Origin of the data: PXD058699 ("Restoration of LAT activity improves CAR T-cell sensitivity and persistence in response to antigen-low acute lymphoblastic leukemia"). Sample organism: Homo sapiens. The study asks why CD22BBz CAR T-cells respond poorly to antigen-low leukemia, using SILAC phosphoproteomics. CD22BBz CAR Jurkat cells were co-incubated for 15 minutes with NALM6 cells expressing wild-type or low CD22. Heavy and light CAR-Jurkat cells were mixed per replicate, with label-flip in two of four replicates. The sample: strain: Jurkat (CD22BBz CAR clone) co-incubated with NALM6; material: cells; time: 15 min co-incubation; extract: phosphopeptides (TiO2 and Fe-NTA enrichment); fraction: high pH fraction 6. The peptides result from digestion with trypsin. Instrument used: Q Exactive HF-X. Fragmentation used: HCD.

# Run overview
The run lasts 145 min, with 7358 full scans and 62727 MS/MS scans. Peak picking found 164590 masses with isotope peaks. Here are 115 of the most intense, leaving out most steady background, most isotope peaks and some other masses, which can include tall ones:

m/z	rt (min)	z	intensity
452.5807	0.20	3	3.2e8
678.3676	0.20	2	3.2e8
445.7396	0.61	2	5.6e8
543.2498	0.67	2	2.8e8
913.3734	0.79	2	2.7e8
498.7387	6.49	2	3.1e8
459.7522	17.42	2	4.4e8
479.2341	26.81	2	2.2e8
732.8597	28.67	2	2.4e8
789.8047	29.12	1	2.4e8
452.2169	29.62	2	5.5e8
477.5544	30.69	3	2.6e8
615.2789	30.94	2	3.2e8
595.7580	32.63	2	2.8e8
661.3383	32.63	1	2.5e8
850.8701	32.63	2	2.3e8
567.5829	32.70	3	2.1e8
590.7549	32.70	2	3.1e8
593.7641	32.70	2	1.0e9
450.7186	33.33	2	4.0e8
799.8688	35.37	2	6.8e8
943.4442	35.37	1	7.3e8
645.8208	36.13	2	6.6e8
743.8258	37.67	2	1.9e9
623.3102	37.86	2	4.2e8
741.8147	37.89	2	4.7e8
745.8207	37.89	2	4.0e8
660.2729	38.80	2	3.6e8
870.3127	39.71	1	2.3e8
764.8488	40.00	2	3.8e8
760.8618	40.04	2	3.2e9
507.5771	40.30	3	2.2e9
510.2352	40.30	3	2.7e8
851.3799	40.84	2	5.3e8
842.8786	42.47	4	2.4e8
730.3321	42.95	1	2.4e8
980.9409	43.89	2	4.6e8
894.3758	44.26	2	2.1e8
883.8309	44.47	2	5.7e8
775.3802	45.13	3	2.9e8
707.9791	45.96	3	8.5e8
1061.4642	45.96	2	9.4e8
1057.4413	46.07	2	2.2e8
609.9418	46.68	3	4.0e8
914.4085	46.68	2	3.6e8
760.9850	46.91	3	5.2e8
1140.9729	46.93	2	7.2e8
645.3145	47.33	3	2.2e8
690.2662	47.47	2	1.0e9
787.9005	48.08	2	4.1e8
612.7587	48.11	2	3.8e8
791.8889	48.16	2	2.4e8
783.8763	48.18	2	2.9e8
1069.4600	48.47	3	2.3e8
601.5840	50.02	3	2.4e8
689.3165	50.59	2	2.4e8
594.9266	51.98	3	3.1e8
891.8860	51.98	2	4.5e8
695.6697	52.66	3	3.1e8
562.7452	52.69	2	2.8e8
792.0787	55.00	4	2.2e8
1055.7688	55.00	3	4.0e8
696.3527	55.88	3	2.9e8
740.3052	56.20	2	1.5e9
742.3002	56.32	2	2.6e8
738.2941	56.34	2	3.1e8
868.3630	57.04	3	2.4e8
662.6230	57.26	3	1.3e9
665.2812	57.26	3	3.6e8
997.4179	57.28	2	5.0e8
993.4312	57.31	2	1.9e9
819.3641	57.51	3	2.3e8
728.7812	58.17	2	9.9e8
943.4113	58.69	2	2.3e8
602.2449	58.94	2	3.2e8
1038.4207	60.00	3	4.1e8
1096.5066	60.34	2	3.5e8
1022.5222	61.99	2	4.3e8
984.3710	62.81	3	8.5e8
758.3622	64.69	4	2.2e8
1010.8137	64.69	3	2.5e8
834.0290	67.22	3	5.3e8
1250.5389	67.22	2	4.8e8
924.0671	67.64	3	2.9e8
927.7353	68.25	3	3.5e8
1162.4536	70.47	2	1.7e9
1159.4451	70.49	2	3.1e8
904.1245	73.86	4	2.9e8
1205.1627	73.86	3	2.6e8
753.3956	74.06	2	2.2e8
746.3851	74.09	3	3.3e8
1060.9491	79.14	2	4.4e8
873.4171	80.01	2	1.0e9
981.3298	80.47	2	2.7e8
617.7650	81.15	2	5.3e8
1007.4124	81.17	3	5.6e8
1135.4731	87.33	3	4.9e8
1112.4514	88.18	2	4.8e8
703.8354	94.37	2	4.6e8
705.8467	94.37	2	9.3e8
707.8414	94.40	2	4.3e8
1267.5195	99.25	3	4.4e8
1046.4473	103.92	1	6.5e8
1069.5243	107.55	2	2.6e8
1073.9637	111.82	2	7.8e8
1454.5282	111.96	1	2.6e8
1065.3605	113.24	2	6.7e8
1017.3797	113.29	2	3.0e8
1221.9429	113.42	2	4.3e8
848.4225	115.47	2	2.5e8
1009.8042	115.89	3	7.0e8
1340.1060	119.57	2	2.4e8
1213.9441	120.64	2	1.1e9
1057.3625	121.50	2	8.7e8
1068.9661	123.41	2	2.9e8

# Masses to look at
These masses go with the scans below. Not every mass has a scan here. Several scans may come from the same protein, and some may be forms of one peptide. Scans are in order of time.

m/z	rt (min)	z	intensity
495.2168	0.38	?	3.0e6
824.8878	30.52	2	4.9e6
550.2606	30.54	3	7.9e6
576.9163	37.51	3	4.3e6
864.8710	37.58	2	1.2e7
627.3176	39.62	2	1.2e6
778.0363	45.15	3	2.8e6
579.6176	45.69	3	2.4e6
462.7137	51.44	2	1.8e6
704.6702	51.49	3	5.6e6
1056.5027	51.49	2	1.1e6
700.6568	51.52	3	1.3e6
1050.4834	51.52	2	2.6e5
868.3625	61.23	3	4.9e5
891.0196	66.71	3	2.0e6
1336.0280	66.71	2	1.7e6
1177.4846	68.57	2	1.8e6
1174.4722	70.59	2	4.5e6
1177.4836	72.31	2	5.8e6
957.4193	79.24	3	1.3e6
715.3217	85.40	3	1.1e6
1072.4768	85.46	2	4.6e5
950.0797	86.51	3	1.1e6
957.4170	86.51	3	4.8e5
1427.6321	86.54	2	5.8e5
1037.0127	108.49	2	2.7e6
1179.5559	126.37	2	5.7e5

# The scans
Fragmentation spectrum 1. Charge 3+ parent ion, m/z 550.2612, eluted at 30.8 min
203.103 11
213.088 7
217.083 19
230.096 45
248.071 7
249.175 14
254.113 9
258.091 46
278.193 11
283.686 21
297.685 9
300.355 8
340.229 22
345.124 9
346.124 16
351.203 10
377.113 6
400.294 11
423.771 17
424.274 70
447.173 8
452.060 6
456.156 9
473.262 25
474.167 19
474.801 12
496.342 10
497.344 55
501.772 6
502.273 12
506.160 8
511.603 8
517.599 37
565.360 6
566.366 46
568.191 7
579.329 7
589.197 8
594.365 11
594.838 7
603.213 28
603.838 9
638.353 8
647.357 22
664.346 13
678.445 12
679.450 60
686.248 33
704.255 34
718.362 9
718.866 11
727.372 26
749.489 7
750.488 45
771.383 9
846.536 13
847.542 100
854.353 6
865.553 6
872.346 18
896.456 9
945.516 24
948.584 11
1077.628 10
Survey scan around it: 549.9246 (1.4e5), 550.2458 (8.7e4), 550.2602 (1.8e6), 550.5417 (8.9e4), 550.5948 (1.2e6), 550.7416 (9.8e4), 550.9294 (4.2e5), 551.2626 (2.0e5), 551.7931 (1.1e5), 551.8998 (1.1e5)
Candidate: PC[Carbamidomethyl]SEETPAIS[Phospho]PSK[Label:2H(4)]R[Label:13C(6)]
How sure: 0.99
Peak assignments:
| m/z | ion |
|---|---|
| 400.294 | y_3 +SK[Label:2H(4)]R[Label:13C(6)] |
| 497.344 | y_4 +P |
| 249.175 | y_4^2 |
| 664.346 | y_5 +S[Phospho] |
| 945.516 | y_8 +PAI |
| 473.262 | y_8^2 |
| 258.091 | b_2 +PC[Carbamidomethyl] |
| 345.124 | b_3 +S |
| 474.167 | b_4 +E |
| 603.213 | b_5 +E |
| 704.255 | b_6 +T |
| 872.346 | b_8 +PA |
| 566.366 | y_5-98 |
| 283.686 | y_5-98^2 |
| 679.450 | y_6-98 |
| 340.229 | y_6-98^2 |
| 750.488 | y_7-98 |
| 847.542 | y_8-98 |
| 424.274 | y_8-98^2 |
| 948.584 | y_9-98 |
| 474.801 | y_9-98^2 |
| 1077.628 | y_10-98 |
| 603.838 | y_11-98^2 |
| 647.357 | y_12-98^2 |
| 727.372 | y_13-98^2 |
| 456.156 | b_4-18 |
| 686.248 | b_6-18 |
| 230.096 | a_2 |
| 517.599 | precursor-98^3 |
| 217.083 | int SE |
| 248.071 | int C[Carbamidomethyl]S |
| 346.124 | int SEE |
| 377.113 | int C[Carbamidomethyl]SE |
| 447.173 | int SEET |

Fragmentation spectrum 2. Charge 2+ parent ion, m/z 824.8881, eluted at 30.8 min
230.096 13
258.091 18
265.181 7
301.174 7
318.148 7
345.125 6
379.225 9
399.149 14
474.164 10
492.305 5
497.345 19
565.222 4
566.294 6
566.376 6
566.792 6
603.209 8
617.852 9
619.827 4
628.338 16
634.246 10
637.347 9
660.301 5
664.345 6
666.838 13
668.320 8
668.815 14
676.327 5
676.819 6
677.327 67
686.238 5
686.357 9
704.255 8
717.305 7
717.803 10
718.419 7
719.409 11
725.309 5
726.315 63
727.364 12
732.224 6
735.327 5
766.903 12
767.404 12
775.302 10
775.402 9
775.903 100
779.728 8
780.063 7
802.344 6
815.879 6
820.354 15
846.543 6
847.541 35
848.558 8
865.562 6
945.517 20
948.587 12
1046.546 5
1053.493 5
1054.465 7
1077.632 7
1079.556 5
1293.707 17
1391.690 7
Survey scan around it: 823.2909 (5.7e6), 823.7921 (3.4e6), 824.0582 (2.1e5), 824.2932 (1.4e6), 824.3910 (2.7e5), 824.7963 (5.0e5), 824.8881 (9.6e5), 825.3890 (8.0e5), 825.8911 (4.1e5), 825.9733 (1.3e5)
The same neutral mass as scan 1, at another charge and at about the same time. Recurring here: scan 1's b_2, b_3, b_4, b_5, b_6, y_4, y_5 and y_8.
Candidate: PC[Carbamidomethyl]SEETPAIS[Phospho]PSK[Label:2H(4)]R[Label:13C(6)]
How sure: 0.98
Peak assignments:
| m/z | ion |
|---|---|
| 497.345 | y_4 |
| 664.345 | y_5 +S[Phospho] |
| 945.517 | y_8 +PAI |
| 1391.690 | y_12 |
| 258.091 | b_2 +PC[Carbamidomethyl] |
| 345.125 | b_3 +S |
| 474.164 | b_4 +E |
| 603.209 | b_5 +E |
| 704.255 | b_6 +T |
| 566.376 | y_5-98 |
| 847.541 | y_8-98 |
| 948.587 | y_9-98 |
| 1077.632 | y_10-98 |
| 1293.707 | y_12-98 |
| 727.364 | y_13-98^2 |
| 686.238 | b_6-18 |
| 1054.465 | b_10-98 |
| 726.315 | b_13-17^2 |
| 230.096 | a_2 |
| 775.903 | precursor-98^2 |
| 815.879 | precursor-18^2 |

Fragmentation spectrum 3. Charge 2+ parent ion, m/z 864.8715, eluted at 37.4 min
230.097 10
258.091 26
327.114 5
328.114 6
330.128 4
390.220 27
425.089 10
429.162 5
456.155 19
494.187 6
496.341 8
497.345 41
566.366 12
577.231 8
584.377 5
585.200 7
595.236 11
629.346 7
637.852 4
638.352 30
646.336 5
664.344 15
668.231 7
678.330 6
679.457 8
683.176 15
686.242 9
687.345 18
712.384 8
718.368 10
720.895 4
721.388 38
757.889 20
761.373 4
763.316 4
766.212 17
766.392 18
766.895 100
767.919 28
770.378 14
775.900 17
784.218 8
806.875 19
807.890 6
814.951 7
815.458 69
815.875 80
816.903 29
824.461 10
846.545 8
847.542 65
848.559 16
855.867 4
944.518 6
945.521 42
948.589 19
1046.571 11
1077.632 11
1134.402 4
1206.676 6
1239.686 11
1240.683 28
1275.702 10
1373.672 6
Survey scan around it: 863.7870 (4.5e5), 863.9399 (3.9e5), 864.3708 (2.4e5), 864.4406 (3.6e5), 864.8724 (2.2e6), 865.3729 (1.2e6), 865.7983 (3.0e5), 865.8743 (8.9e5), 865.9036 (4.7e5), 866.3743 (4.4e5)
Against scan 1, the neutral mass is about 79.97 Da heavier. Recurring here: scan 1's b_2, y_4, y_5 and y_8. Shifted by that mass: scan 1's b_3 to 425.089, b_5 to 683.176, b_6 to 784.218.
Candidate: PC[Carbamidomethyl]S[Phospho]EETPAIS[Phospho]PSK[Label:2H(4)]R[Label:13C(6)]
How sure: 0.98
Peak assignments:
| m/z | ion |
|---|---|
| 497.345 | y_4 |
| 664.344 | y_5 +S[Phospho] |
| 945.521 | y_8 +PAI |
| 1046.571 | y_9 +T |
| 258.091 | b_2 +PC[Carbamidomethyl] |
| 425.089 | b_3 +S[Phospho] |
| 683.176 | b_5 +EE |
| 784.218 | b_6 +T |
| 566.366 | y_5-98 |
| 646.336 | y_5-18 |
| 679.457 | y_6-98 |
| 847.542 | y_8-98 |
| 948.589 | y_9-98 |
| 1077.632 | y_10-98 |
| 1206.676 | y_11-98 |
| 1373.672 | y_12-98 |
| 687.345 | y_12-98^2 |
| 327.114 | b_3-98 |
| 456.155 | b_4-98 |
| 585.200 | b_5-98 |
| 686.242 | b_6-98 |
| 766.212 | b_6-18 |
| 230.097 | a_2 |
| 815.875 | precursor-98^2 |
| 855.867 | precursor-18^2 |

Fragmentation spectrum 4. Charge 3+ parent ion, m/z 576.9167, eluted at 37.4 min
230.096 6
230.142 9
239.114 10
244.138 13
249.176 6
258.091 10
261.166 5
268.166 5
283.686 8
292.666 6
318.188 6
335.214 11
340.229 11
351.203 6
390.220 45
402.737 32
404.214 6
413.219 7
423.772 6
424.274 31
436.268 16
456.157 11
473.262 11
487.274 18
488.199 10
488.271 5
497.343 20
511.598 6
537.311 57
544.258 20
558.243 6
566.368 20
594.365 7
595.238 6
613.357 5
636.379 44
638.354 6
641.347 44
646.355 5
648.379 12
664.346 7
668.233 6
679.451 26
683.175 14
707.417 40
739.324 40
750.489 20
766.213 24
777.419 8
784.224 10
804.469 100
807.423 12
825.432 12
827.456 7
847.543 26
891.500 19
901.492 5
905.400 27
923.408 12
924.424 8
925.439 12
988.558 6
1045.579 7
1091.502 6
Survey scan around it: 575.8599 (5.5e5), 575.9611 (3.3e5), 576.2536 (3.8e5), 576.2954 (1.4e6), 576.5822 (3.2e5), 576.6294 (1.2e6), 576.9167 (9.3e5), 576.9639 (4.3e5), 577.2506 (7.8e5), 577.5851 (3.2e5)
The same neutral mass as scan 3, at another charge and at about the same time. Shared peaks include scan 3's b_2, b_5, b_6, y_4 and y_5.
Candidate: PC[Carbamidomethyl]S[Phospho]EETPAIS[Phospho]PSK[Label:2H(4)]R[Label:13C(6)]
How sure: 0.95
Peak assignments:
| m/z | ion |
|---|---|
| 497.343 | y_4 |
| 249.176 | y_4^2 |
| 664.346 | y_5 +S[Phospho] |
| 777.419 | y_6 +I |
| 473.262 | y_8^2 +PA |
| 258.091 | b_2 +PC[Carbamidomethyl] |
| 683.175 | b_5 +S[Phospho]EE |
| 784.224 | b_6 +T |
| 566.368 | y_5-98 |
| 283.686 | y_5-98^2 |
| 679.451 | y_6-98 |
| 340.229 | y_6-98^2 |
| 750.489 | y_7-98 |
| 847.543 | y_8-98 |
| 424.274 | y_8-98^2 |
| 456.157 | b_4-98 |
| 766.213 | b_6-18 |
| 230.096 | a_2 |
| 544.258 | precursor-98^3 |

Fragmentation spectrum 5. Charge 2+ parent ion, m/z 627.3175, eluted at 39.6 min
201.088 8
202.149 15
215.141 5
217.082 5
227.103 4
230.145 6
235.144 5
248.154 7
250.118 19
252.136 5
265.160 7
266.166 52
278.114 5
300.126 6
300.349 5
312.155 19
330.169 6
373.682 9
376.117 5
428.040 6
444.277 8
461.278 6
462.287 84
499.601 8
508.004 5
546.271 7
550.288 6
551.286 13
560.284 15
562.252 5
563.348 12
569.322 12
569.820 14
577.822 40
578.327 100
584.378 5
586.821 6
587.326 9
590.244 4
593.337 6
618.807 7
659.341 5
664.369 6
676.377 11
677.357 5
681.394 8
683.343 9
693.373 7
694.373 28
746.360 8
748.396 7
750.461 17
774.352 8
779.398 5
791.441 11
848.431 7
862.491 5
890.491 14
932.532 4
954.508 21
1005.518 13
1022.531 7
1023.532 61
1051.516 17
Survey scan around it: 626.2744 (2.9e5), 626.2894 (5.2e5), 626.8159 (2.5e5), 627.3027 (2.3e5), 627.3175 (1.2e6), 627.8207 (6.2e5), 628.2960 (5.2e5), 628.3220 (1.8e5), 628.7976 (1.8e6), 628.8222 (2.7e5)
Candidate: K[Label:2H(4)]S[Phospho]YDLTPVDK[Label:2H(4)]
How sure: 0.99
Peak assignments:
| m/z | ion |
|---|---|
| 266.166 | y_2 +DK[Label:2H(4)] |
| 462.287 | y_4 +PV |
| 791.441 | y_7 +DLT |
| 954.508 | y_8 +Y |
| 300.126 | b_2 +K[Label:2H(4)]S[Phospho] |
| 248.154 | y_2-18 |
| 444.277 | y_4-18 |
| 1023.532 | y_9-98 |
| 202.149 | b_2-98 |
| 694.373 | b_6-98 |
| 890.491 | b_8-98 |
| 1005.518 | b_9-98 |
| 578.327 | precursor-98^2 |
| 618.807 | precursor-17^2 |
| 215.141 | int LT |
| 312.155 | int PVD |
| 330.169 | int DLT |

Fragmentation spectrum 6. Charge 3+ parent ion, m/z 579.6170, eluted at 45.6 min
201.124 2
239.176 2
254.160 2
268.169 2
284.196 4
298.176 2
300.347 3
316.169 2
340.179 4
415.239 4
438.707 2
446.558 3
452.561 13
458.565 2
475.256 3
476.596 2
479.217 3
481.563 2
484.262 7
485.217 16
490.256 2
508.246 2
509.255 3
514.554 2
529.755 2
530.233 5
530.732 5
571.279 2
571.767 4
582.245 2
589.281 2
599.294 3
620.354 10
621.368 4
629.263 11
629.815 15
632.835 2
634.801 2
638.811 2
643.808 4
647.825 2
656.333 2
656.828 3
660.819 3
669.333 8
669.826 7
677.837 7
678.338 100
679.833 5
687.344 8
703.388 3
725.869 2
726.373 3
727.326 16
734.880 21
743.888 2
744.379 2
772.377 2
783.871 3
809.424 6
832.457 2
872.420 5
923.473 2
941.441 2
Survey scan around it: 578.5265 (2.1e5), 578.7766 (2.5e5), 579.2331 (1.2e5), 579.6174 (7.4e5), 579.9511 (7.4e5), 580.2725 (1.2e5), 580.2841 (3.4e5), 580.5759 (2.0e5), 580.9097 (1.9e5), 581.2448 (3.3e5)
Candidate: AVLPVTC[Carbamidomethyl]HR[Label:13C(6)]DS[Phospho]FSR[Label:13C(6)]
How sure: 0.95
Peak assignments:
| m/z | ion |
|---|---|
| 268.169 | y_2 +SR[Label:13C(6)] |
| 415.239 | y_3 +F |
| 629.263 | y_9^2 |
| 727.326 | y_11^2 +PV |
| 485.217 | y_11^3 |
| 783.871 | y_12^2 +L |
| 284.196 | b_3 +AVL |
| 484.262 | y_4-98 |
| 599.294 | y_5-98 |
| 529.755 | y_8-98^2 |
| 629.815 | y_10-98^2 |
| 678.338 | y_11-98^2 |
| 734.880 | y_12-98^2 |
| 201.124 | int VT |
| 298.176 | int PVT |

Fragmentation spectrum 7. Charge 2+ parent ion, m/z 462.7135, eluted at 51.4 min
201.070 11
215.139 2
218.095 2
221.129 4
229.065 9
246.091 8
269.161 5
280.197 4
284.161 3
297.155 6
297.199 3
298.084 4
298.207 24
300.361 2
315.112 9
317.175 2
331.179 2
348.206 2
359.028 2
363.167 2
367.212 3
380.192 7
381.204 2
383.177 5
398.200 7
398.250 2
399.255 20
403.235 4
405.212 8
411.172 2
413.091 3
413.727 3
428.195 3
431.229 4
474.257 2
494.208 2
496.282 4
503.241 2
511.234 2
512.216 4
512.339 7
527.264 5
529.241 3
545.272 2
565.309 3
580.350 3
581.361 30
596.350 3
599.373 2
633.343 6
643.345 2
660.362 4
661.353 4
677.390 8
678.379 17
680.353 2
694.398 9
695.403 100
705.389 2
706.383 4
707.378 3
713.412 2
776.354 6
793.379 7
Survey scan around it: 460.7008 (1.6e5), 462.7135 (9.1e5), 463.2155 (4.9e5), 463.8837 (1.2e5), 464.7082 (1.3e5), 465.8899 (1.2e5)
Candidate: MNS[Phospho]LTFK[Label:2H(4)]
How sure: 0.99
Peak assignments:
| m/z | ion |
|---|---|
| 298.207 | y_2 +FK[Label:2H(4)] |
| 399.255 | y_3 +T |
| 512.339 | y_4 +L |
| 793.379 | y_6 +NS[Phospho] |
| 246.091 | b_2 +MN |
| 413.091 | b_3 +S[Phospho] |
| 280.197 | y_2-18 |
| 581.361 | y_5-98 |
| 695.403 | y_6-98 |
| 776.354 | y_6-17 |
| 348.206 | y_6-98^2 |
| 229.065 | b_2-17 |
| 315.112 | b_3-98 |
| 428.195 | b_4-98 |
| 529.241 | b_5-98 |
| 218.095 | a_2 |
| 413.727 | precursor-98^2 |
| 215.139 | int LT |

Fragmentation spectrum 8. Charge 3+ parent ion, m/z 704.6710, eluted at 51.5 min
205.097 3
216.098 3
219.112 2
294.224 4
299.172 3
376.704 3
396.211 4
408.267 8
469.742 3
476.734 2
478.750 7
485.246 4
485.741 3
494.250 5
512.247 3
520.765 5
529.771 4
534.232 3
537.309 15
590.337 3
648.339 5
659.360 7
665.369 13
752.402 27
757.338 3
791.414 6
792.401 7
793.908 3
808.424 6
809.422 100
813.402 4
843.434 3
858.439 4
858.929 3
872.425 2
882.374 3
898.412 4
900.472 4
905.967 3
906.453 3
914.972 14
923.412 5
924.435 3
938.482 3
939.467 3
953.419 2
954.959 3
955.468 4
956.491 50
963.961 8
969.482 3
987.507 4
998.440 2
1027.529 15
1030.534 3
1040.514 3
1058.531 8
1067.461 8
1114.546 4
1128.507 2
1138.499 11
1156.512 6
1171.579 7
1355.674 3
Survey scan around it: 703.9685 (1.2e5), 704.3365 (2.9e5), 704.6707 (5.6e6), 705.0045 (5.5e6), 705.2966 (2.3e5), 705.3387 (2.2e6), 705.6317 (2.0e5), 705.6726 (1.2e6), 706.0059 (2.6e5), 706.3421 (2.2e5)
Candidate: GQLER[Label:13C(6)]S[Phospho]PSGSAFGSQENLR[Label:13C(6)]
How sure: 0.99
Peak assignments:
| m/z | ion |
|---|---|
| 294.224 | y_2 +LR[Label:13C(6)] |
| 408.267 | y_3 +N |
| 537.309 | y_4 +E |
| 665.369 | y_5 +Q |
| 752.402 | y_6 +S |
| 376.704 | y_6^2 |
| 809.422 | y_7 +G |
| 956.491 | y_8 +F |
| 478.750 | y_8^2 |
| 1027.529 | y_9 +A |
| 1171.579 | y_11 +GS |
| 1355.674 | y_13 +PS |
| 963.961 | y_17^2 |
| 299.172 | b_3 +GQL |
| 590.337 | b_5 +ER[Label:13C(6)] |
| 757.338 | b_6 +S[Phospho] |
| 998.440 | b_9 +PSG |
| 1156.512 | b_11 +SA |
| 648.339 | y_5-17 |
| 791.414 | y_7-18 |
| 792.401 | y_7-17 |
| 396.211 | y_7-18^2 |
| 938.482 | y_8-18 |
| 939.467 | y_8-17 |
| 469.742 | y_8-18^2 |
| 793.908 | y_15-98^2 |
| 858.439 | y_16-98^2 |
| 898.412 | y_16-18^2 |
| 914.972 | y_17-98^2 |
| 954.959 | y_17-18^2 |
| 659.360 | b_6-98 |
| 923.412 | b_8-18 |
| 900.472 | b_9-98 |
| 1067.461 | b_10-18 |
| 494.250 | b_10-98^2 |
| 534.232 | b_10-18^2 |
| 1058.531 | b_11-98 |
| 1138.499 | b_11-18 |
| 529.771 | b_11-98^2 |
| 205.097 | int FG |
| 216.098 | int SQ |
| 219.112 | int AF |
| 955.468 | y_17-18^2 iso1 |

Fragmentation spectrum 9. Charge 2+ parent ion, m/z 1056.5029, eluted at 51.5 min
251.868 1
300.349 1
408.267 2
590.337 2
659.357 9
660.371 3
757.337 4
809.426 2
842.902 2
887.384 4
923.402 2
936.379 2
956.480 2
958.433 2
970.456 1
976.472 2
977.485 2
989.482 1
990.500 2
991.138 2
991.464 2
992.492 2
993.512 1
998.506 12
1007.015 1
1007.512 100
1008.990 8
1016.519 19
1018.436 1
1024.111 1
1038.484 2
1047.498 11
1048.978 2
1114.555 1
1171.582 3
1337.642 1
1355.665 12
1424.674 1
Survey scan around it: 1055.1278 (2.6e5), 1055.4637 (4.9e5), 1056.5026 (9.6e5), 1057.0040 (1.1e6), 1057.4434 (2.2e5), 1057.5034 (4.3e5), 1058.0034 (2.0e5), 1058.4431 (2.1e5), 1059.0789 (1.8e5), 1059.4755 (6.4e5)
The same neutral mass as scan 8, at another charge and at about the same time. The peaks in common include scan 8's b_5, b_6, y_3, y_7, y_8, y_11 and y_13.
Candidate: GQLER[Label:13C(6)]S[Phospho]PSGSAFGSQENLR[Label:13C(6)]
How sure: 0.90
Peak assignments:
| m/z | ion |
|---|---|
| 408.267 | y_3 +NLR[Label:13C(6)] |
| 809.426 | y_7 |
| 956.480 | y_8 +F |
| 1114.555 | y_10 +SA |
| 1171.582 | y_11 +G |
| 1355.665 | y_13 +PS |
| 842.902 | y_15^2 +R[Label:13C(6)]S[Phospho] |
| 590.337 | b_5 |
| 757.337 | b_6 +S[Phospho] |
| 1337.642 | y_13-18 |
| 1424.674 | y_14-98 |
| 659.357 | b_6-98 |
| 923.402 | b_8-18 |
| 1007.512 | precursor-98^2 |
| 1047.498 | precursor-18^2 |

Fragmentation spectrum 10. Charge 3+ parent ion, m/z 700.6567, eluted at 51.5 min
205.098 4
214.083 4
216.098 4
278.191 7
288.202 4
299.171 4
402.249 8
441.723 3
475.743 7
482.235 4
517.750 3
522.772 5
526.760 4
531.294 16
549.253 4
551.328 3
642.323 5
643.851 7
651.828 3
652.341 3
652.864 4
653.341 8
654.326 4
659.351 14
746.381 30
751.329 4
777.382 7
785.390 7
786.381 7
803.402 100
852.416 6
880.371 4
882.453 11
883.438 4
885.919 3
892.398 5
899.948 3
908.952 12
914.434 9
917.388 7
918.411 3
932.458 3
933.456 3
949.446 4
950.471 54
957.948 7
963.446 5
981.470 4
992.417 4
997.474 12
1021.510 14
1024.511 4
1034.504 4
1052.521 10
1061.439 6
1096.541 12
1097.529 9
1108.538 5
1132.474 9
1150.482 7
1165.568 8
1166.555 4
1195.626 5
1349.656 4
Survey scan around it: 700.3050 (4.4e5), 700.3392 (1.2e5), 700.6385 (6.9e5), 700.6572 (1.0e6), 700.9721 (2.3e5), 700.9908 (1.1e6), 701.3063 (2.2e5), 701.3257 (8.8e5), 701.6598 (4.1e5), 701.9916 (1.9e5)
Candidate: GQLERS[Phospho]PSGSAFGSQENLR
How sure: 0.98
Peak assignments:
| m/z | ion |
|---|---|
| 288.202 | y_2 +LR |
| 402.249 | y_3 +N |
| 531.294 | y_4 +E |
| 659.351 | y_5 +Q |
| 746.381 | y_6 +S |
| 803.402 | y_7 +G |
| 950.471 | y_8 +F |
| 475.743 | y_8^2 |
| 1021.510 | y_9 +A |
| 1108.538 | y_10 +S |
| 1165.568 | y_11 +G |
| 1349.656 | y_13 +PS |
| 957.948 | y_17^2 |
| 299.171 | b_3 +GQL |
| 992.417 | b_9 |
| 1150.482 | b_11 +SA |
| 642.323 | y_5-17 |
| 785.390 | y_7-18 |
| 786.381 | y_7-17 |
| 932.458 | y_8-18 |
| 933.456 | y_8-17 |
| 852.416 | y_16-98^2 |
| 892.398 | y_16-18^2 |
| 908.952 | y_17-98^2 |
| 653.341 | b_6-98 |
| 917.388 | b_8-18 |
| 981.470 | b_10-98 |
| 1061.439 | b_10-18 |
| 1052.521 | b_11-98 |
| 1132.474 | b_11-18 |
| 526.760 | b_11-98^2 |
| 914.434 | b_18-98^2 |
| 205.098 | int FG |
| 216.098 | int SQ |

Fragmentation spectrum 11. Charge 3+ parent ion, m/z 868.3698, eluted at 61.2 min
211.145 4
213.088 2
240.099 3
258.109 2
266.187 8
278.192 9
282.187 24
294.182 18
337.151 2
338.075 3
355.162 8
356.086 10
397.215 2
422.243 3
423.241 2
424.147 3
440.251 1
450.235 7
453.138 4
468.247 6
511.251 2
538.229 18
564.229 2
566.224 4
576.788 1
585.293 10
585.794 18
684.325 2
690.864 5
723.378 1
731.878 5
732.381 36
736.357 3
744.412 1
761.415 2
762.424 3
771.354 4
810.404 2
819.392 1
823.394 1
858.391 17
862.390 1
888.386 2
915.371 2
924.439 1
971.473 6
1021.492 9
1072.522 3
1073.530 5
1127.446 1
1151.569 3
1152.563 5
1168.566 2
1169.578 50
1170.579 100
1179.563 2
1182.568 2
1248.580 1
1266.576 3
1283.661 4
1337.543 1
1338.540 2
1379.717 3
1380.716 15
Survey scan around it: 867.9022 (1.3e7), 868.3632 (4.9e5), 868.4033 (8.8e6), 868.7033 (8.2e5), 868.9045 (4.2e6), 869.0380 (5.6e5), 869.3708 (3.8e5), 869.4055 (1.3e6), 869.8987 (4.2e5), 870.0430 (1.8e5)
Candidate: S[Phospho]R[Label:13C(6)]SLSNSNPDIS[Phospho]GTPTSPDDEVR[Label:13C(6)]
How sure: 0.25
Next best: S[Phospho]R[Label:13C(6)]SLSNSNPDISGT[Phospho]PTSPDDEVR[Label:13C(6)] (confidence 0.05); SR[Label:13C(6)]SLS[Phospho]NSNPDIS[Phospho]GTPTSPDDEVR[Label:13C(6)] (confidence 0.05); SR[Label:13C(6)]S[Phospho]LSNSNPDIS[Phospho]GTPTSPDDEVR[Label:13C(6)] (confidence 0.05)
Peak assignments for the leading candidate:
| m/z | ion |
|---|---|
| 736.357 | y_6 |
| 823.394 | y_7 +S |
| 924.439 | y_8 +T |
| 1021.492 | y_9 +P |
| 511.251 | y_9^2 |
| 1179.563 | y_11 +GT |
| 1248.580 | y_12-98 |
| 1169.578 | y_22-98^2 |
| 915.371 | b_8-17 |
| 1127.446 | b_10-17 |
| 564.229 | b_10-17^2 |

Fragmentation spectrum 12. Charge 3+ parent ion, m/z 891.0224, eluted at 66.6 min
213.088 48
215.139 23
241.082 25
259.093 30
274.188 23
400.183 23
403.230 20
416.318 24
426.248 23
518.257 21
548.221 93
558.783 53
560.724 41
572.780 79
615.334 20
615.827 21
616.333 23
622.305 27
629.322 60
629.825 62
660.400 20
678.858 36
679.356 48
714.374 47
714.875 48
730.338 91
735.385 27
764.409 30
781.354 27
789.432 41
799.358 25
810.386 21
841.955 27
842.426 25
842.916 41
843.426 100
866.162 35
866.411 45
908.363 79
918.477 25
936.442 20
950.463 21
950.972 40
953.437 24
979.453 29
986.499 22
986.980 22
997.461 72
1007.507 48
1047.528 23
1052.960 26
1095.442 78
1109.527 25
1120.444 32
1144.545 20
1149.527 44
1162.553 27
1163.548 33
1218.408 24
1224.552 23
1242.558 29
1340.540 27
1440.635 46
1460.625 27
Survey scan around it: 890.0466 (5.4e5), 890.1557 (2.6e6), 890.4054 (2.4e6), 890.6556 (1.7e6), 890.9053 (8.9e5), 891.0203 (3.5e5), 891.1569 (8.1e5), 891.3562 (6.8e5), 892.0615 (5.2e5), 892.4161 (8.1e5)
Candidate: SRS[Phospho]LSNS[Phospho]NPDISGTPTS[Phospho]PDDEVR
How sure: 0.30
Next best: SRSLS[Phospho]NS[Phospho]NPDISGTPTS[Phospho]PDDEVR (confidence 0.15); S[Phospho]RSLSNS[Phospho]NPDISGTPTS[Phospho]PDDEVR (confidence 0.15); SRS[Phospho]LS[Phospho]NSNPDISGTPTS[Phospho]PDDEVR (confidence 0.15)
Peak assignments for the leading candidate:
| m/z | ion |
|---|---|
| 274.188 | y_2 +VR |
| 403.230 | y_3 +E |
| 518.257 | y_4 +D |
| 730.338 | y_6 +PD |
| 1095.442 | y_9 +PTS[Phospho] |
| 548.221 | y_9^2 |
| 1340.540 | y_12 +SGT |
| 799.358 | y_7-98 |
| 400.183 | y_7-98^2 |
| 997.461 | y_9-98 |
| 1242.558 | y_12-98 |
| 426.248 | b_4-98 |
| 908.363 | b_8-98 |
| 1120.444 | b_10-98 |
| 560.724 | b_10-98^2 |

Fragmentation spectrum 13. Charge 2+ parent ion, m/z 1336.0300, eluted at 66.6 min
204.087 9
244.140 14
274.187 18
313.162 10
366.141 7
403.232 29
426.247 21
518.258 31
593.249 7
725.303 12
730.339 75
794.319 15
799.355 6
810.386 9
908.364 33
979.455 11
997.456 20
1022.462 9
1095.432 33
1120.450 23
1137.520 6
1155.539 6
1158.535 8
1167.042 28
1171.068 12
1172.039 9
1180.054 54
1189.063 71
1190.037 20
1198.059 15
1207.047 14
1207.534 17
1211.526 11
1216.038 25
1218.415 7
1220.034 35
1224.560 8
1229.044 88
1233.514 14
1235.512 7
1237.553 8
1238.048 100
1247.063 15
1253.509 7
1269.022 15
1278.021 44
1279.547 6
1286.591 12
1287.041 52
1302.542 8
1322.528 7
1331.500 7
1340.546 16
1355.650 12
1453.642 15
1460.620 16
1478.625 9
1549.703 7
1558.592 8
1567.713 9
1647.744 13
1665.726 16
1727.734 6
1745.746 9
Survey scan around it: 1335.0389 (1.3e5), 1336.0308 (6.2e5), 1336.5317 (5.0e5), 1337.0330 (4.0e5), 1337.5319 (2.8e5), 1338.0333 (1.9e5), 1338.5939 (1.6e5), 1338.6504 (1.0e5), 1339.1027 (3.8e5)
Candidate: SRS[Phospho]LSNS[Phospho]NPDISGTPTS[Phospho]PDDEVR
How sure: 0.50
Next best: SRS[Phospho]LS[Phospho]NSNPDISGTPTS[Phospho]PDDEVR (confidence 0.20); S[Phospho]RSLSNS[Phospho]NPDISGTPTS[Phospho]PDDEVR (confidence 0.05)
Peak assignments for the leading candidate:
| m/z | ion |
|---|---|
| 274.187 | y_2 +VR |
| 403.232 | y_3 +E |
| 518.258 | y_4 +D |
| 730.339 | y_6 +PD |
| 1095.432 | y_9 +PTS[Phospho] |
| 1253.509 | y_11 +GT |
| 1340.546 | y_12 +S |
| 1453.642 | y_13 +I |
| 1665.726 | y_15 +PD |
| 244.140 | b_2 +SR |
| 725.303 | b_6 |
| 1218.415 | b_10 |
| 1331.500 | b_11 +I |
| 799.355 | y_7-98 |
| 997.456 | y_9-98 |
| 1155.539 | y_11-98 |
| 1235.512 | y_11-18 |
| 1322.528 | y_12-18 |
| 1355.650 | y_13-98 |
| 1567.713 | y_15-98 |
| 313.162 | b_3-98 |
| 426.247 | b_4-98 |
| 593.249 | b_5-18 |
| 794.319 | b_7-98 |
| 908.364 | b_8-98 |
| 1120.450 | b_10-98 |
| 1233.514 | b_11-98 |
| 1478.625 | b_14-98 |
| 1558.592 | b_14-18 |
| 1287.041 | precursor-98^2 |

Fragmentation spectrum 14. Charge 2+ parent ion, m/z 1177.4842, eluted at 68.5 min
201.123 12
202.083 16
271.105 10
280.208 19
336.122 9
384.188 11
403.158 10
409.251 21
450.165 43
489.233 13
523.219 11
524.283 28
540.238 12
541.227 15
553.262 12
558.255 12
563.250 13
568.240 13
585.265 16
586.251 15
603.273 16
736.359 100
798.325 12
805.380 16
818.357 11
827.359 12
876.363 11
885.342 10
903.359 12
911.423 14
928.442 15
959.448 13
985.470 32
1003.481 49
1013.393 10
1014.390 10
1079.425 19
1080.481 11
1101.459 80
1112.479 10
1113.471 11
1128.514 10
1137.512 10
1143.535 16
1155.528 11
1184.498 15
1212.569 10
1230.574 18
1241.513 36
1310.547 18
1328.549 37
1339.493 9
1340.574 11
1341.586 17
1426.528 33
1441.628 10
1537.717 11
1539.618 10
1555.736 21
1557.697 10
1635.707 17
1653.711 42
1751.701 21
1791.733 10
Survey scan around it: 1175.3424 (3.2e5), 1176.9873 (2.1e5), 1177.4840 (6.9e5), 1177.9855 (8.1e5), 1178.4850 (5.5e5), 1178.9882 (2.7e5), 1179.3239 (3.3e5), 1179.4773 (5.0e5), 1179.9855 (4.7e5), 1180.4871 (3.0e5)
Candidate: SLSNSNPDISGT[Phospho]PTS[Phospho]PDDEVR[Label:13C(6)]
How sure: 0.99
Peak assignments:
| m/z | ion |
|---|---|
| 280.208 | y_2 +VR[Label:13C(6)] |
| 409.251 | y_3 +E |
| 524.283 | y_4 +D |
| 736.359 | y_6 +PD |
| 903.359 | y_7 +S[Phospho] |
| 1101.459 | y_9 +PT |
| 1339.493 | y_11 +GT[Phospho] |
| 1426.528 | y_12 +S |
| 1539.618 | y_13 +I |
| 1751.701 | y_15 +PD |
| 201.123 | b_2 +SL |
| 489.233 | b_5 +SNS |
| 603.273 | b_6 +N |
| 928.442 | b_9 +PDI |
| 805.380 | y_7-98 |
| 885.342 | y_7-18 |
| 1003.481 | y_9-98 |
| 1184.498 | y_10-98 |
| 1241.513 | y_11-98 |
| 1328.549 | y_12-98 |
| 1441.628 | y_13-98 |
| 1653.711 | y_15-98 |
| 827.359 | y_15-98^2 |
| 384.188 | b_4-18 |
| 585.265 | b_6-18 |
| 586.251 | b_6-17 |
| 798.325 | b_8-17 |
| 911.423 | b_9-17 |
| 1155.528 | b_12-98 |
| 202.083 | int SN |
| 403.158 | int SNSN |

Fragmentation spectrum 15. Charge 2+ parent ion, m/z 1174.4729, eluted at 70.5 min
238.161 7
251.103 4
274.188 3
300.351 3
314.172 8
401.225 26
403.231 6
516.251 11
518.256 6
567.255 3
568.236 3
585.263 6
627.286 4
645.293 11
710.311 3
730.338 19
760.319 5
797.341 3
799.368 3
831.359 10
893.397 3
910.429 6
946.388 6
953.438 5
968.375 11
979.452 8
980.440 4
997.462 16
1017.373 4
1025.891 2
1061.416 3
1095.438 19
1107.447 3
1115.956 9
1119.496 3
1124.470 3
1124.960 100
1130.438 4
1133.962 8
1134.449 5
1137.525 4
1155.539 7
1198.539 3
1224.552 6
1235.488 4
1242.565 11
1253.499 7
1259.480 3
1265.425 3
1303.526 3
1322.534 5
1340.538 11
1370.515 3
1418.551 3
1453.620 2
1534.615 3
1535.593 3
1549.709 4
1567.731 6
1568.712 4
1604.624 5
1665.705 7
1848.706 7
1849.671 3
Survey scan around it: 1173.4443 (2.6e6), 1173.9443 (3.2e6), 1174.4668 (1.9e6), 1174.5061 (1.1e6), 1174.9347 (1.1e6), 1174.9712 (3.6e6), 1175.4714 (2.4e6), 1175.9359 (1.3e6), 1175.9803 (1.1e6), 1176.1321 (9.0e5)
Candidate: S[Phospho]LSNSNPDISGTPTS[Phospho]PDDEVR
How sure: 0.45
Next best: SLSNS[Phospho]NPDISGTPTS[Phospho]PDDEVR (confidence 0.25); SLS[Phospho]NSNPDISGTPTS[Phospho]PDDEVR (confidence 0.25)
Peak assignments for the leading candidate:
| m/z | ion |
|---|---|
| 274.188 | y_2 +VR |
| 403.231 | y_3 +E |
| 518.256 | y_4 +D |
| 730.338 | y_6 +PD |
| 1340.538 | y_12 |
| 1453.620 | y_13 +I |
| 1665.705 | y_15 +PD |
| 1095.438 | b_10 |
| 1253.499 | b_12 +GT |
| 1242.565 | y_12-98 |
| 1322.534 | y_12-18 |
| 1567.731 | y_15-98 |
| 585.263 | b_6-98 |
| 797.341 | b_8-98 |
| 910.429 | b_9-98 |
| 997.462 | b_10-98 |
| 1134.449 | b_11-18 |
| 1155.539 | b_12-98 |
| 1235.488 | b_12-18 |

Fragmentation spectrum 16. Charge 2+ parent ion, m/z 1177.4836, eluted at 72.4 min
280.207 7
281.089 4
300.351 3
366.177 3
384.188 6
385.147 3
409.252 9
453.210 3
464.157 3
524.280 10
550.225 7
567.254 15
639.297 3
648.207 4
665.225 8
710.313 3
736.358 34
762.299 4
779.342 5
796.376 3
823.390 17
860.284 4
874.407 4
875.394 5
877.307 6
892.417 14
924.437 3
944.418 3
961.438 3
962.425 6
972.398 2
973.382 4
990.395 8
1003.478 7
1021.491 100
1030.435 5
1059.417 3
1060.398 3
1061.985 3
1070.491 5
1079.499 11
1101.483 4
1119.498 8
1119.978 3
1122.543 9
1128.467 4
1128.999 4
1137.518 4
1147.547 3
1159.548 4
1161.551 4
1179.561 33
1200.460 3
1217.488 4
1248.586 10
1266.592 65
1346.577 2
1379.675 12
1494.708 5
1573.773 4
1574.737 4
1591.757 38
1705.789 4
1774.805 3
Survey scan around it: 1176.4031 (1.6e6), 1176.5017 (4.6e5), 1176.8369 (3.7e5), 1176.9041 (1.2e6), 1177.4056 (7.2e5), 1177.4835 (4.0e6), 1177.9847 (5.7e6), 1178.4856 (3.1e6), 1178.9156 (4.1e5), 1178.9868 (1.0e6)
Same precursor as scan 14, but 4 min later. A modification may sit on another residue here, which would move the fragments between the two sites. Recurring here: scan 14's y_2, y_3, y_4 and y_6.
Candidate: S[Phospho]LSNS[Phospho]NPDISGTPTSPDDEVR[Label:13C(6)]
How sure: 0.80
Next best: S[Phospho]LS[Phospho]NSNPDISGTPTSPDDEVR[Label:13C(6)] (confidence 0.10); SLS[Phospho]NS[Phospho]NPDISGTPTSPDDEVR[Label:13C(6)] (confidence 0.10)
Peak assignments for the leading candidate:
| m/z | ion |
|---|---|
| 280.207 | y_2 +VR[Label:13C(6)] |
| 409.252 | y_3 +E |
| 524.280 | y_4 +D |
| 639.297 | y_5 +D |
| 736.358 | y_6 +P |
| 823.390 | y_7 +S |
| 924.437 | y_8 +T |
| 1021.491 | y_9 +P |
| 1122.543 | y_10 +T |
| 1179.561 | y_11 +G |
| 1266.592 | y_12 +S |
| 1379.675 | y_13 +I |
| 1494.708 | y_14 +D |
| 1591.757 | y_15 +P |
| 796.376 | y_15^2 |
| 1705.789 | y_16 +N |
| 281.089 | b_2 +S[Phospho]L |
| 1003.478 | y_9-18 |
| 1161.551 | y_11-18 |
| 1248.586 | y_12-18 |
| 1574.737 | y_15-17 |
| 1774.805 | y_17-98 |
| 384.188 | b_4-98 |
| 464.157 | b_4-18 |
| 665.225 | b_6-98 |
| 877.307 | b_8-98 |
| 990.395 | b_9-98 |

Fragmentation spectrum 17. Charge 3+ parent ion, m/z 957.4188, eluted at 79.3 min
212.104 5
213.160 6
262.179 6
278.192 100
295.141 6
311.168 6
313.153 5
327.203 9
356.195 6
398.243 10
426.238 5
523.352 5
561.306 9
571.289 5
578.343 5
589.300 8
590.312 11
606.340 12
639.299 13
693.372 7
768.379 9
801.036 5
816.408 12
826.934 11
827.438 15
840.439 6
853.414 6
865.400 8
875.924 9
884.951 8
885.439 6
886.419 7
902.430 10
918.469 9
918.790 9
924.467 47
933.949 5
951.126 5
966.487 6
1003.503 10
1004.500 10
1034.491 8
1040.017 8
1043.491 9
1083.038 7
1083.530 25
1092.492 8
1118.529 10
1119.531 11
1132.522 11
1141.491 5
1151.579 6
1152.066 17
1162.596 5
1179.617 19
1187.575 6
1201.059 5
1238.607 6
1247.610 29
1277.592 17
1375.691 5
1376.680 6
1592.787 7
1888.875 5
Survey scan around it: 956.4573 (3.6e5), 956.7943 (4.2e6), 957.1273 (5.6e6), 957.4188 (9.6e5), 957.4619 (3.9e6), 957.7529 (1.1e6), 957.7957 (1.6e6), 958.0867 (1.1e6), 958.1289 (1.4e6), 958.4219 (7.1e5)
Candidate: LPNTYPNSSS[Phospho]PGPGGLGGSVHYAT[Phospho]M[Oxidation]AR[Label:13C(6)]
How sure: 0.30
Next best: LPNTYPNSSS[Phospho]PGPGGLGGS[Phospho]VHYATM[Oxidation]AR[Label:13C(6)] (confidence 0.10); LPNTYPNSS[Phospho]SPGPGGLGGSVHYAT[Phospho]M[Oxidation]AR[Label:13C(6)] (confidence 0.05); LPNTYPNS[Phospho]SSPGPGGLGGSVHYAT[Phospho]M[Oxidation]AR[Label:13C(6)] (confidence 0.05)
Peak assignments for the leading candidate:
| m/z | ion |
|---|---|
| 865.400 | y_17^2 |
| 1141.491 | y_22^2 |
| 426.238 | b_4 |
| 589.300 | b_5 +Y |
| 853.414 | y_7-98 |
| 816.408 | y_17-98^2 |
| 1092.492 | y_22-98^2 |
| 571.289 | b_5-18 |
| 1043.491 | b_10-98 |
| 398.243 | a_4 |
| 561.306 | a_5 |

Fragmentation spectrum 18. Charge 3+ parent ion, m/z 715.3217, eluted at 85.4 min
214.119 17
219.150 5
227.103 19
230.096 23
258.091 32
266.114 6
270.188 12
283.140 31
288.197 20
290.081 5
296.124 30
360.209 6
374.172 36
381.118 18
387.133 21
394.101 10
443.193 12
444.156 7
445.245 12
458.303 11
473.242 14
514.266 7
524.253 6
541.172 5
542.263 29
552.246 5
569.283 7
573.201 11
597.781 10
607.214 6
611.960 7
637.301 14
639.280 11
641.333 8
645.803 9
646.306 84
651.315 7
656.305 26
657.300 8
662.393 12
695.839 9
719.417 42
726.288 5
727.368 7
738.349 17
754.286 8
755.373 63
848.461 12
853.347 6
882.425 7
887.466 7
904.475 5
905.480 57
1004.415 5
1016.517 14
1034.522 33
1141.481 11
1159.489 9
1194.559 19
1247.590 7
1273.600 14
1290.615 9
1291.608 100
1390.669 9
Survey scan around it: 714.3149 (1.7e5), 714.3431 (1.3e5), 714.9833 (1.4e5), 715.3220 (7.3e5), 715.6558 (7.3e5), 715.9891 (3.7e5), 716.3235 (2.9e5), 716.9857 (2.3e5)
Candidate: NVS[Phospho]PEFVPC[Carbamidomethyl]EGEGGFGLHK[Label:2H(4)]
How sure: 0.99
Peak assignments:
| m/z | ion |
|---|---|
| 288.197 | y_2 +HK[Label:2H(4)] |
| 458.303 | y_4 +GL |
| 662.393 | y_6 +GF |
| 719.417 | y_7 +G |
| 360.209 | y_7^2 |
| 848.461 | y_8 +E |
| 905.480 | y_9 +G |
| 1034.522 | y_10 +E |
| 1194.559 | y_11 +C[Carbamidomethyl] |
| 597.781 | y_11^2 |
| 1291.608 | y_12 +P |
| 646.306 | y_12^2 |
| 1390.669 | y_13 +V |
| 695.839 | y_13^2 |
| 882.425 | y_16^2 +PEF |
| 214.119 | b_2 +NV |
| 381.118 | b_3 +S[Phospho] |
| 607.214 | b_5 +PE |
| 754.286 | b_6 +F |
| 853.347 | b_7 +V |
| 270.188 | y_2-18 |
| 887.466 | y_9-18 |
| 1016.517 | y_10-18 |
| 1273.600 | y_12-18 |
| 637.301 | y_12-18^2 |
| 283.140 | b_3-98 |
| 656.305 | b_6-98 |
| 755.373 | b_7-98 |
| 726.288 | a_6 |
| 227.103 | int PE |
| 230.096 | int PC[Carbamidomethyl]-28 |
| 258.091 | int PC[Carbamidomethyl] |
| 290.081 | int C[Carbamidomethyl]E |
| 374.172 | int PEF |
| 387.133 | int PC[Carbamidomethyl]E |
| 394.101 | int S[Phospho]PE |
| 444.156 | int PC[Carbamidomethyl]EG |
| 473.242 | int PEFV |
| 541.172 | int S[Phospho]PEF |
| 573.201 | int PC[Carbamidomethyl]EGE |

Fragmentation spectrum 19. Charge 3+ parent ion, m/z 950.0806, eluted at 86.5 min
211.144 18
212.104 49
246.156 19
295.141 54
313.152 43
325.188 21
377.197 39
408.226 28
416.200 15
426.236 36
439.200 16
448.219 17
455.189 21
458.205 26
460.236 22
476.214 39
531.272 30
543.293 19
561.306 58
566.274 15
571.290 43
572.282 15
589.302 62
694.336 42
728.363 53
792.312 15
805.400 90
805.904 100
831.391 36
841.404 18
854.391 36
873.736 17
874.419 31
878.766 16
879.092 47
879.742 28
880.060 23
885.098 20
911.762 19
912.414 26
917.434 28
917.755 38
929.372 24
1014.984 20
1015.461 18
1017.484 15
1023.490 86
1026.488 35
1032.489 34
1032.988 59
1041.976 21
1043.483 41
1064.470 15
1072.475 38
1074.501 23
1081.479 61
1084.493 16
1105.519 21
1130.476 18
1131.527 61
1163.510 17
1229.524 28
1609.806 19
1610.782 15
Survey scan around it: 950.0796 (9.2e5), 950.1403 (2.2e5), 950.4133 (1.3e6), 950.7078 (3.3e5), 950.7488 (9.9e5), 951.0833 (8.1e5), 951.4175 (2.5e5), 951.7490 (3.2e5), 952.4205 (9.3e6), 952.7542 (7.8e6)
Candidate: LPNTYPNSSS[Phospho]PGPGGLGGSVHYAT[Phospho]MAR
How sure: 0.50
Next best: LPNTYPNS[Phospho]SSPGPGGLGGSVHYAT[Phospho]MAR (confidence 0.30); LPNTYPNSS[Phospho]SPGPGGLGGSVHYAT[Phospho]MAR (confidence 0.15)
Peak assignments for the leading candidate:
| m/z | ion |
|---|---|
| 246.156 | y_2 +AR |
| 377.197 | y_3 +M |
| 792.312 | y_6 +YAT[Phospho] |
| 929.372 | y_7 +H |
| 1229.524 | y_11 |
| 854.391 | y_17^2 |
| 1130.476 | y_22^2 |
| 211.144 | b_2 +LP |
| 325.188 | b_3 +N |
| 426.236 | b_4 +T |
| 589.302 | b_5 +Y |
| 460.236 | y_4-98 |
| 531.272 | y_5-98 |
| 694.336 | y_6-98 |
| 831.391 | y_7-98 |
| 416.200 | y_7-98^2 |
| 1017.484 | y_9-98 |
| 1131.527 | y_11-98 |
| 566.274 | y_11-98^2 |
| 728.363 | y_15-98^2 |
| 1609.806 | y_17-98 |
| 805.400 | y_17-98^2 |
| 1081.479 | y_22-98^2 |
| 408.226 | b_4-18 |
| 571.290 | b_5-18 |
| 1043.483 | b_10-98 |
| 561.306 | a_5 |
| 212.104 | int PN |
| 295.141 | int PNT-18 |
| 313.152 | int PNT |
| 476.214 | int PNTY |
| 805.904 | y_17-98^2 iso1 |

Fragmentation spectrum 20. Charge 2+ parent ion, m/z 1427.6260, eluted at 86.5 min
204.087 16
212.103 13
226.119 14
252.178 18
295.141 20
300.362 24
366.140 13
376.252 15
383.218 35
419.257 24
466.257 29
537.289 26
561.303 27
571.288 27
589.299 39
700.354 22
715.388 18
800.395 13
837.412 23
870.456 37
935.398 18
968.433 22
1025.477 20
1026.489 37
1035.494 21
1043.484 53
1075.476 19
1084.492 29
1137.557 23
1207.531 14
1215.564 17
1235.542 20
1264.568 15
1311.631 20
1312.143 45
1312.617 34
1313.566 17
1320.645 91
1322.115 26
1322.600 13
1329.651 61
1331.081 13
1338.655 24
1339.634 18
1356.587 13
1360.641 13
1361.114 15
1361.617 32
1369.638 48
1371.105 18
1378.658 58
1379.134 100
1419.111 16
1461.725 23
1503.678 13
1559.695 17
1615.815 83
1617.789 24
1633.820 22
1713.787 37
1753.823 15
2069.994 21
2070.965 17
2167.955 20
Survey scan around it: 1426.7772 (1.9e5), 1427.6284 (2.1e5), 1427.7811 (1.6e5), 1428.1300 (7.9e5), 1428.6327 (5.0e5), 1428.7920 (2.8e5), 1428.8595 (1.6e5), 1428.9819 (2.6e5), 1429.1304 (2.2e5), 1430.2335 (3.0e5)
Candidate: LPNTYPNSSS[Phospho]PGPGGLGGSVHYAT[Phospho]MAR[Label:13C(6)]
How sure: 0.80
Next best: LPNTYPNS[Phospho]SSPGPGGLGGSVHYAT[Phospho]MAR[Label:13C(6)] (confidence 0.05)
Peak assignments for the leading candidate:
| m/z | ion |
|---|---|
| 252.178 | y_2 +AR[Label:13C(6)] |
| 383.218 | y_3 +M |
| 935.398 | y_7 |
| 1235.542 | y_11 |
| 1559.695 | y_15 |
| 1713.787 | y_17 +PG |
| 1371.105 | y_26^2 |
| 589.299 | b_5 |
| 800.395 | b_7 +PN |
| 466.257 | y_4-98 |
| 537.289 | y_5-98 |
| 700.354 | y_6-98 |
| 837.412 | y_7-98 |
| 1137.557 | y_11-98 |
| 1461.725 | y_15-98 |
| 1615.815 | y_17-98 |
| 2167.955 | y_22-98 |
| 1084.492 | y_22-98^2 |
| 1313.566 | y_25-18^2 |
| 1322.115 | y_26-98^2 |
| 571.288 | b_5-18 |
| 1043.484 | b_10-98 |
| 561.303 | a_5 |
| 1378.658 | precursor-98^2 |
| 1419.111 | precursor-17^2 |
| 212.103 | int GPG |

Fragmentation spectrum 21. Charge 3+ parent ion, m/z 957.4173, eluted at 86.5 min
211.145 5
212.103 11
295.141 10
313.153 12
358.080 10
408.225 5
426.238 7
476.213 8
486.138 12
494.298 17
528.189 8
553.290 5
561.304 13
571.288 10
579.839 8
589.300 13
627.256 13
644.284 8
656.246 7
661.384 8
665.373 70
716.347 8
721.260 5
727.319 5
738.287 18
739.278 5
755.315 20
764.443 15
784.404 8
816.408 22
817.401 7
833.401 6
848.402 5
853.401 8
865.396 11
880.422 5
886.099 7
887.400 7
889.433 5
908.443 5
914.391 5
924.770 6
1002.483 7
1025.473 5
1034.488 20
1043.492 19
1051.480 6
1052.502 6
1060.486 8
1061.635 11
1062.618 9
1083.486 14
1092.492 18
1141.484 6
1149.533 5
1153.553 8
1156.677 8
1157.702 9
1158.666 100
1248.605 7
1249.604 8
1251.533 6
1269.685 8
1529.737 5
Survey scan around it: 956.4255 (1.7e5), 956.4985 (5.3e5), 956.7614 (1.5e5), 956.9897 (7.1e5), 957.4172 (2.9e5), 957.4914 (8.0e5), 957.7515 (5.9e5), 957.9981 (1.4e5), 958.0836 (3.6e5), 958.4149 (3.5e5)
Candidate: LPNTYPNSSS[Phospho]PGPGGLGGSVHYAT[Phospho]M[Oxidation]AR[Label:13C(6)]
How sure: 0.65
Next best: LPNTYPNSS[Phospho]SPGPGGLGGSVHYAT[Phospho]M[Oxidation]AR[Label:13C(6)] (confidence 0.10); LPNTYPNS[Phospho]SSPGPGGLGGSVHYAT[Phospho]M[Oxidation]AR[Label:13C(6)] (confidence 0.10)
Peak assignments for the leading candidate:
| m/z | ion |
|---|---|
| 1251.533 | y_11 |
| 865.396 | y_17^2 |
| 1141.484 | y_22^2 |
| 211.145 | b_2 +LP |
| 426.238 | b_4 +NT |
| 589.300 | b_5 +Y |
| 553.290 | y_5-98 |
| 716.347 | y_6-98 |
| 1153.553 | y_11-98 |
| 816.408 | y_17-98^2 |
| 833.401 | y_17-64^2 |
| 1092.492 | y_22-98^2 |
| 408.225 | b_4-18 |
| 571.288 | b_5-18 |
| 1043.492 | b_10-98 |
| 561.304 | a_5 |
| 212.103 | int GPG |
| 295.141 | int PNT-18 |
| 313.153 | int PNT |
| 476.213 | int PNTY |

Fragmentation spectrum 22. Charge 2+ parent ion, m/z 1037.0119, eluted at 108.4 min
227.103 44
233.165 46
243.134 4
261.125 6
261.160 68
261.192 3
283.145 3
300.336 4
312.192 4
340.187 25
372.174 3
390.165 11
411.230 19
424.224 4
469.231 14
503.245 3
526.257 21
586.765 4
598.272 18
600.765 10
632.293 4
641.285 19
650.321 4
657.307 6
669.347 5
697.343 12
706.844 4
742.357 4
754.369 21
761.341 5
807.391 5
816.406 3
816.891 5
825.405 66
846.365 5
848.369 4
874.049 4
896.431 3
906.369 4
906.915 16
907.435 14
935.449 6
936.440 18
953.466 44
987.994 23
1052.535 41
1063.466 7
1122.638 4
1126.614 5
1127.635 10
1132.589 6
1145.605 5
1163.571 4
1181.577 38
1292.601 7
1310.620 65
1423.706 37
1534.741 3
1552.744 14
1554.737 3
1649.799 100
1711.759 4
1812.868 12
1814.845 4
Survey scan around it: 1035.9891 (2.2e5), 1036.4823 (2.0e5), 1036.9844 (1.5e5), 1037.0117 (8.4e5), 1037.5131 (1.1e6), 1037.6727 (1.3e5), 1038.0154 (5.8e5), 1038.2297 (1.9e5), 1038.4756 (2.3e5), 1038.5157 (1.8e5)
Candidate: IFYPEIEEVQALDDTER[Label:13C(6)]
How sure: 0.99
Peak assignments:
| m/z | ion |
|---|---|
| 411.230 | y_3 +TER[Label:13C(6)] |
| 526.257 | y_4 +D |
| 641.285 | y_5 +D |
| 754.369 | y_6 +L |
| 825.405 | y_7 +A |
| 953.466 | y_8 +Q |
| 1052.535 | y_9 +V |
| 1181.577 | y_10 +E |
| 1310.620 | y_11 +E |
| 1423.706 | y_12 +I |
| 1552.744 | y_13 +E |
| 1649.799 | y_14 +P |
| 1812.868 | y_15 +Y |
| 261.160 | b_2 +IF |
| 424.224 | b_3 +Y |
| 650.321 | b_5 +PE |
| 807.391 | y_7-18 |
| 935.449 | y_8-18 |
| 936.440 | y_8-17 |
| 1163.571 | y_10-18 |
| 1292.601 | y_11-18 |
| 1534.741 | y_13-18 |
| 816.406 | y_14-18^2 |
| 816.891 | y_14-17^2 |
| 233.165 | a_2 |
| 227.103 | int PE |
| 243.134 | int EI |
| 261.125 | int YP |
| 340.187 | int PEI |
| 372.174 | int EIE |
| 390.165 | int YPE |
| 469.231 | int PEIE |
| 598.272 | int PEIEE |
| 697.343 | int PEIEEV |

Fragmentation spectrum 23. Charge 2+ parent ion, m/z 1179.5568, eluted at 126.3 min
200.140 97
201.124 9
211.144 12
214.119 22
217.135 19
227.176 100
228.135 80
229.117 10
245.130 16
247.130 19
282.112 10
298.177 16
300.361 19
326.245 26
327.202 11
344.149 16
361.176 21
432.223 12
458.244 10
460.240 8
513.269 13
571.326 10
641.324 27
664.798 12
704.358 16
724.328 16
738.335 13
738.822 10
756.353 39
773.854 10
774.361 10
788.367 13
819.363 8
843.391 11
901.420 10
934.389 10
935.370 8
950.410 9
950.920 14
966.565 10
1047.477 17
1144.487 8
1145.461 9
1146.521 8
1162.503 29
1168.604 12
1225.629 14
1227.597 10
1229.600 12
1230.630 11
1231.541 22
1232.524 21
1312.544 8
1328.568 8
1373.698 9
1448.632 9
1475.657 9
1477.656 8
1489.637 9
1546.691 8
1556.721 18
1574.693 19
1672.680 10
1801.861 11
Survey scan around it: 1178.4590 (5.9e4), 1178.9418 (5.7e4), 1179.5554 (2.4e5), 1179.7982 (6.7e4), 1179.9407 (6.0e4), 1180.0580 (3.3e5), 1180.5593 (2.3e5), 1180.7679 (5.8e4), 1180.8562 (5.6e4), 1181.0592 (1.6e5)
Candidate: LIVPLSSQQDSGFDS[Phospho]PFVNLD
How sure: 0.80
Next best: LIVPLSSQQDS[Phospho]GFDSPFVNLD (confidence 0.05)
Peak assignments for the leading candidate:
| m/z | ion |
|---|---|
| 247.130 | y_2 +LD |
| 361.176 | y_3 +N |
| 460.240 | y_4 +V |
| 704.358 | y_6 +PF |
| 227.176 | b_2 +LI |
| 326.245 | b_3 +V |
| 966.565 | b_9 |
| 1168.604 | b_11 +DS |
| 1225.629 | b_12 +G |
| 229.117 | y_2-18 |
| 344.149 | y_3-17 |
| 298.177 | int PLS |
| 327.202 | int VNL |
| 458.244 | int PFVN |
| 513.269 | int PLSSQ |
| 571.326 | int PFVNL |
| 641.324 | int PLSSQQ |

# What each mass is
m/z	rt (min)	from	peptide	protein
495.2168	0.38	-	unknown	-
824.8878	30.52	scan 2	PC[Carbamidomethyl]SEETPAIS[Phospho]PSK[Label:2H(4)]R[Label:13C(6)]	DUT
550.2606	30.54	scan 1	PC[Carbamidomethyl]SEETPAIS[Phospho]PSK[Label:2H(4)]R[Label:13C(6)]	DUT
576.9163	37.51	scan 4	PC[Carbamidomethyl]S[Phospho]EETPAIS[Phospho]PSK[Label:2H(4)]R[Label:13C(6)]	DUT
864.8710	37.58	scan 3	PC[Carbamidomethyl]S[Phospho]EETPAIS[Phospho]PSK[Label:2H(4)]R[Label:13C(6)]	DUT
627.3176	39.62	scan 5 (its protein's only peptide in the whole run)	K[Label:2H(4)]S[Phospho]YDLTPVDK[Label:2H(4)]	SCFD1 (rests on one peptide)
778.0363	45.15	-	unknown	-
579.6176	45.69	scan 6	AVLPVTC[Carbamidomethyl]HR[Label:13C(6)]DS[Phospho]FSR[Label:13C(6)]	DOCK7
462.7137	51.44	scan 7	MNS[Phospho]LTFK[Label:2H(4)]	DOCK7
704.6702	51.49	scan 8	GQLER[Label:13C(6)]S[Phospho]PSGSAFGSQENLR[Label:13C(6)]	a variant or close relative of DOCK7
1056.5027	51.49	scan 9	GQLER[Label:13C(6)]S[Phospho]PSGSAFGSQENLR[Label:13C(6)]	a variant or close relative of DOCK7
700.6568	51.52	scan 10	GQLERS[Phospho]PSGSAFGSQENLR	a variant or close relative of DOCK7
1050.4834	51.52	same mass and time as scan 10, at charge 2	GQLERS[Phospho]PSGSAFGSQENLR	a variant or close relative of DOCK7
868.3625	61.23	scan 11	S[Phospho]R[Label:13C(6)]SLSNSNPDIS[Phospho]GTPTSPDDEVR[Label:13C(6)] (only a guess)	DOCK7, if the peptide is right
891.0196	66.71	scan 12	SRS[Phospho]LSNS[Phospho]NPDISGTPTS[Phospho]PDDEVR (only a guess)	DOCK7, if the peptide is right
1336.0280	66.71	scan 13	SRS[Phospho]LSNS[Phospho]NPDISGTPTS[Phospho]PDDEVR (uncertain)	DOCK7, if the peptide is right
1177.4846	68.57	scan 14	SLSNSNPDISGT[Phospho]PTS[Phospho]PDDEVR[Label:13C(6)]	DOCK7
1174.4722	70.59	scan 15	S[Phospho]LSNSNPDISGTPTS[Phospho]PDDEVR (site uncertain)	DOCK7
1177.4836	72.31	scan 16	S[Phospho]LSNS[Phospho]NPDISGTPTSPDDEVR[Label:13C(6)] (site uncertain)	DOCK7
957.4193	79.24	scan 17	LPNTYPNSSS[Phospho]PGPGGLGGSVHYAT[Phospho]M[Oxidation]AR[Label:13C(6)] (only a guess)	DOCK7, if the peptide is right
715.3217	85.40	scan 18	NVS[Phospho]PEFVPC[Carbamidomethyl]EGEGGFGLHK[Label:2H(4)]	CEP152
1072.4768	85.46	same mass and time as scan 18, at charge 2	NVS[Phospho]PEFVPC[Carbamidomethyl]EGEGGFGLHK[Label:2H(4)]	CEP152
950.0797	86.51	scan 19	LPNTYPNSSS[Phospho]PGPGGLGGSVHYAT[Phospho]MAR (site uncertain)	DOCK7
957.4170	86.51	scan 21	LPNTYPNSSS[Phospho]PGPGGLGGSVHYAT[Phospho]M[Oxidation]AR[Label:13C(6)] (site uncertain)	DOCK7
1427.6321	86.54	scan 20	LPNTYPNSSS[Phospho]PGPGGLGGSVHYAT[Phospho]MAR[Label:13C(6)] (site uncertain)	DOCK7
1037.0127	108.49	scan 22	IFYPEIEEVQALDDTER[Label:13C(6)]	DUT (or a close relative)
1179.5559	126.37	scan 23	LIVPLSSQQDSGFDS[Phospho]PFVNLD (site uncertain)	CEP152

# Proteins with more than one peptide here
- Scans 1, 2, 3, 4 and 22: 2 peptides of Isoform 2 of Deoxyuridine 5'-triphosphate nucleotidohydrolase, mitochondrial (DUT, P33316-2). These scans cover residues 2-15 and 137-153 of its 164 residues. 1 of the peptides could also come from a close relative.
- Scans 6, 7, 8, 9, 10, 14, 15, 16, 19, 20 and 21: 5 peptides of Dedicator of cytokinesis protein 7 (DOCK7, Q96N67) or of its close relatives. Scans 11, 12, 13 and 17 may belong here too.
- Scans 18 and 23: 2 peptides of Centrosomal protein of 152 kDa (CEP152, O94986). These scans cover residues 1459-1477 and 1690-1710 of its 1710 residues.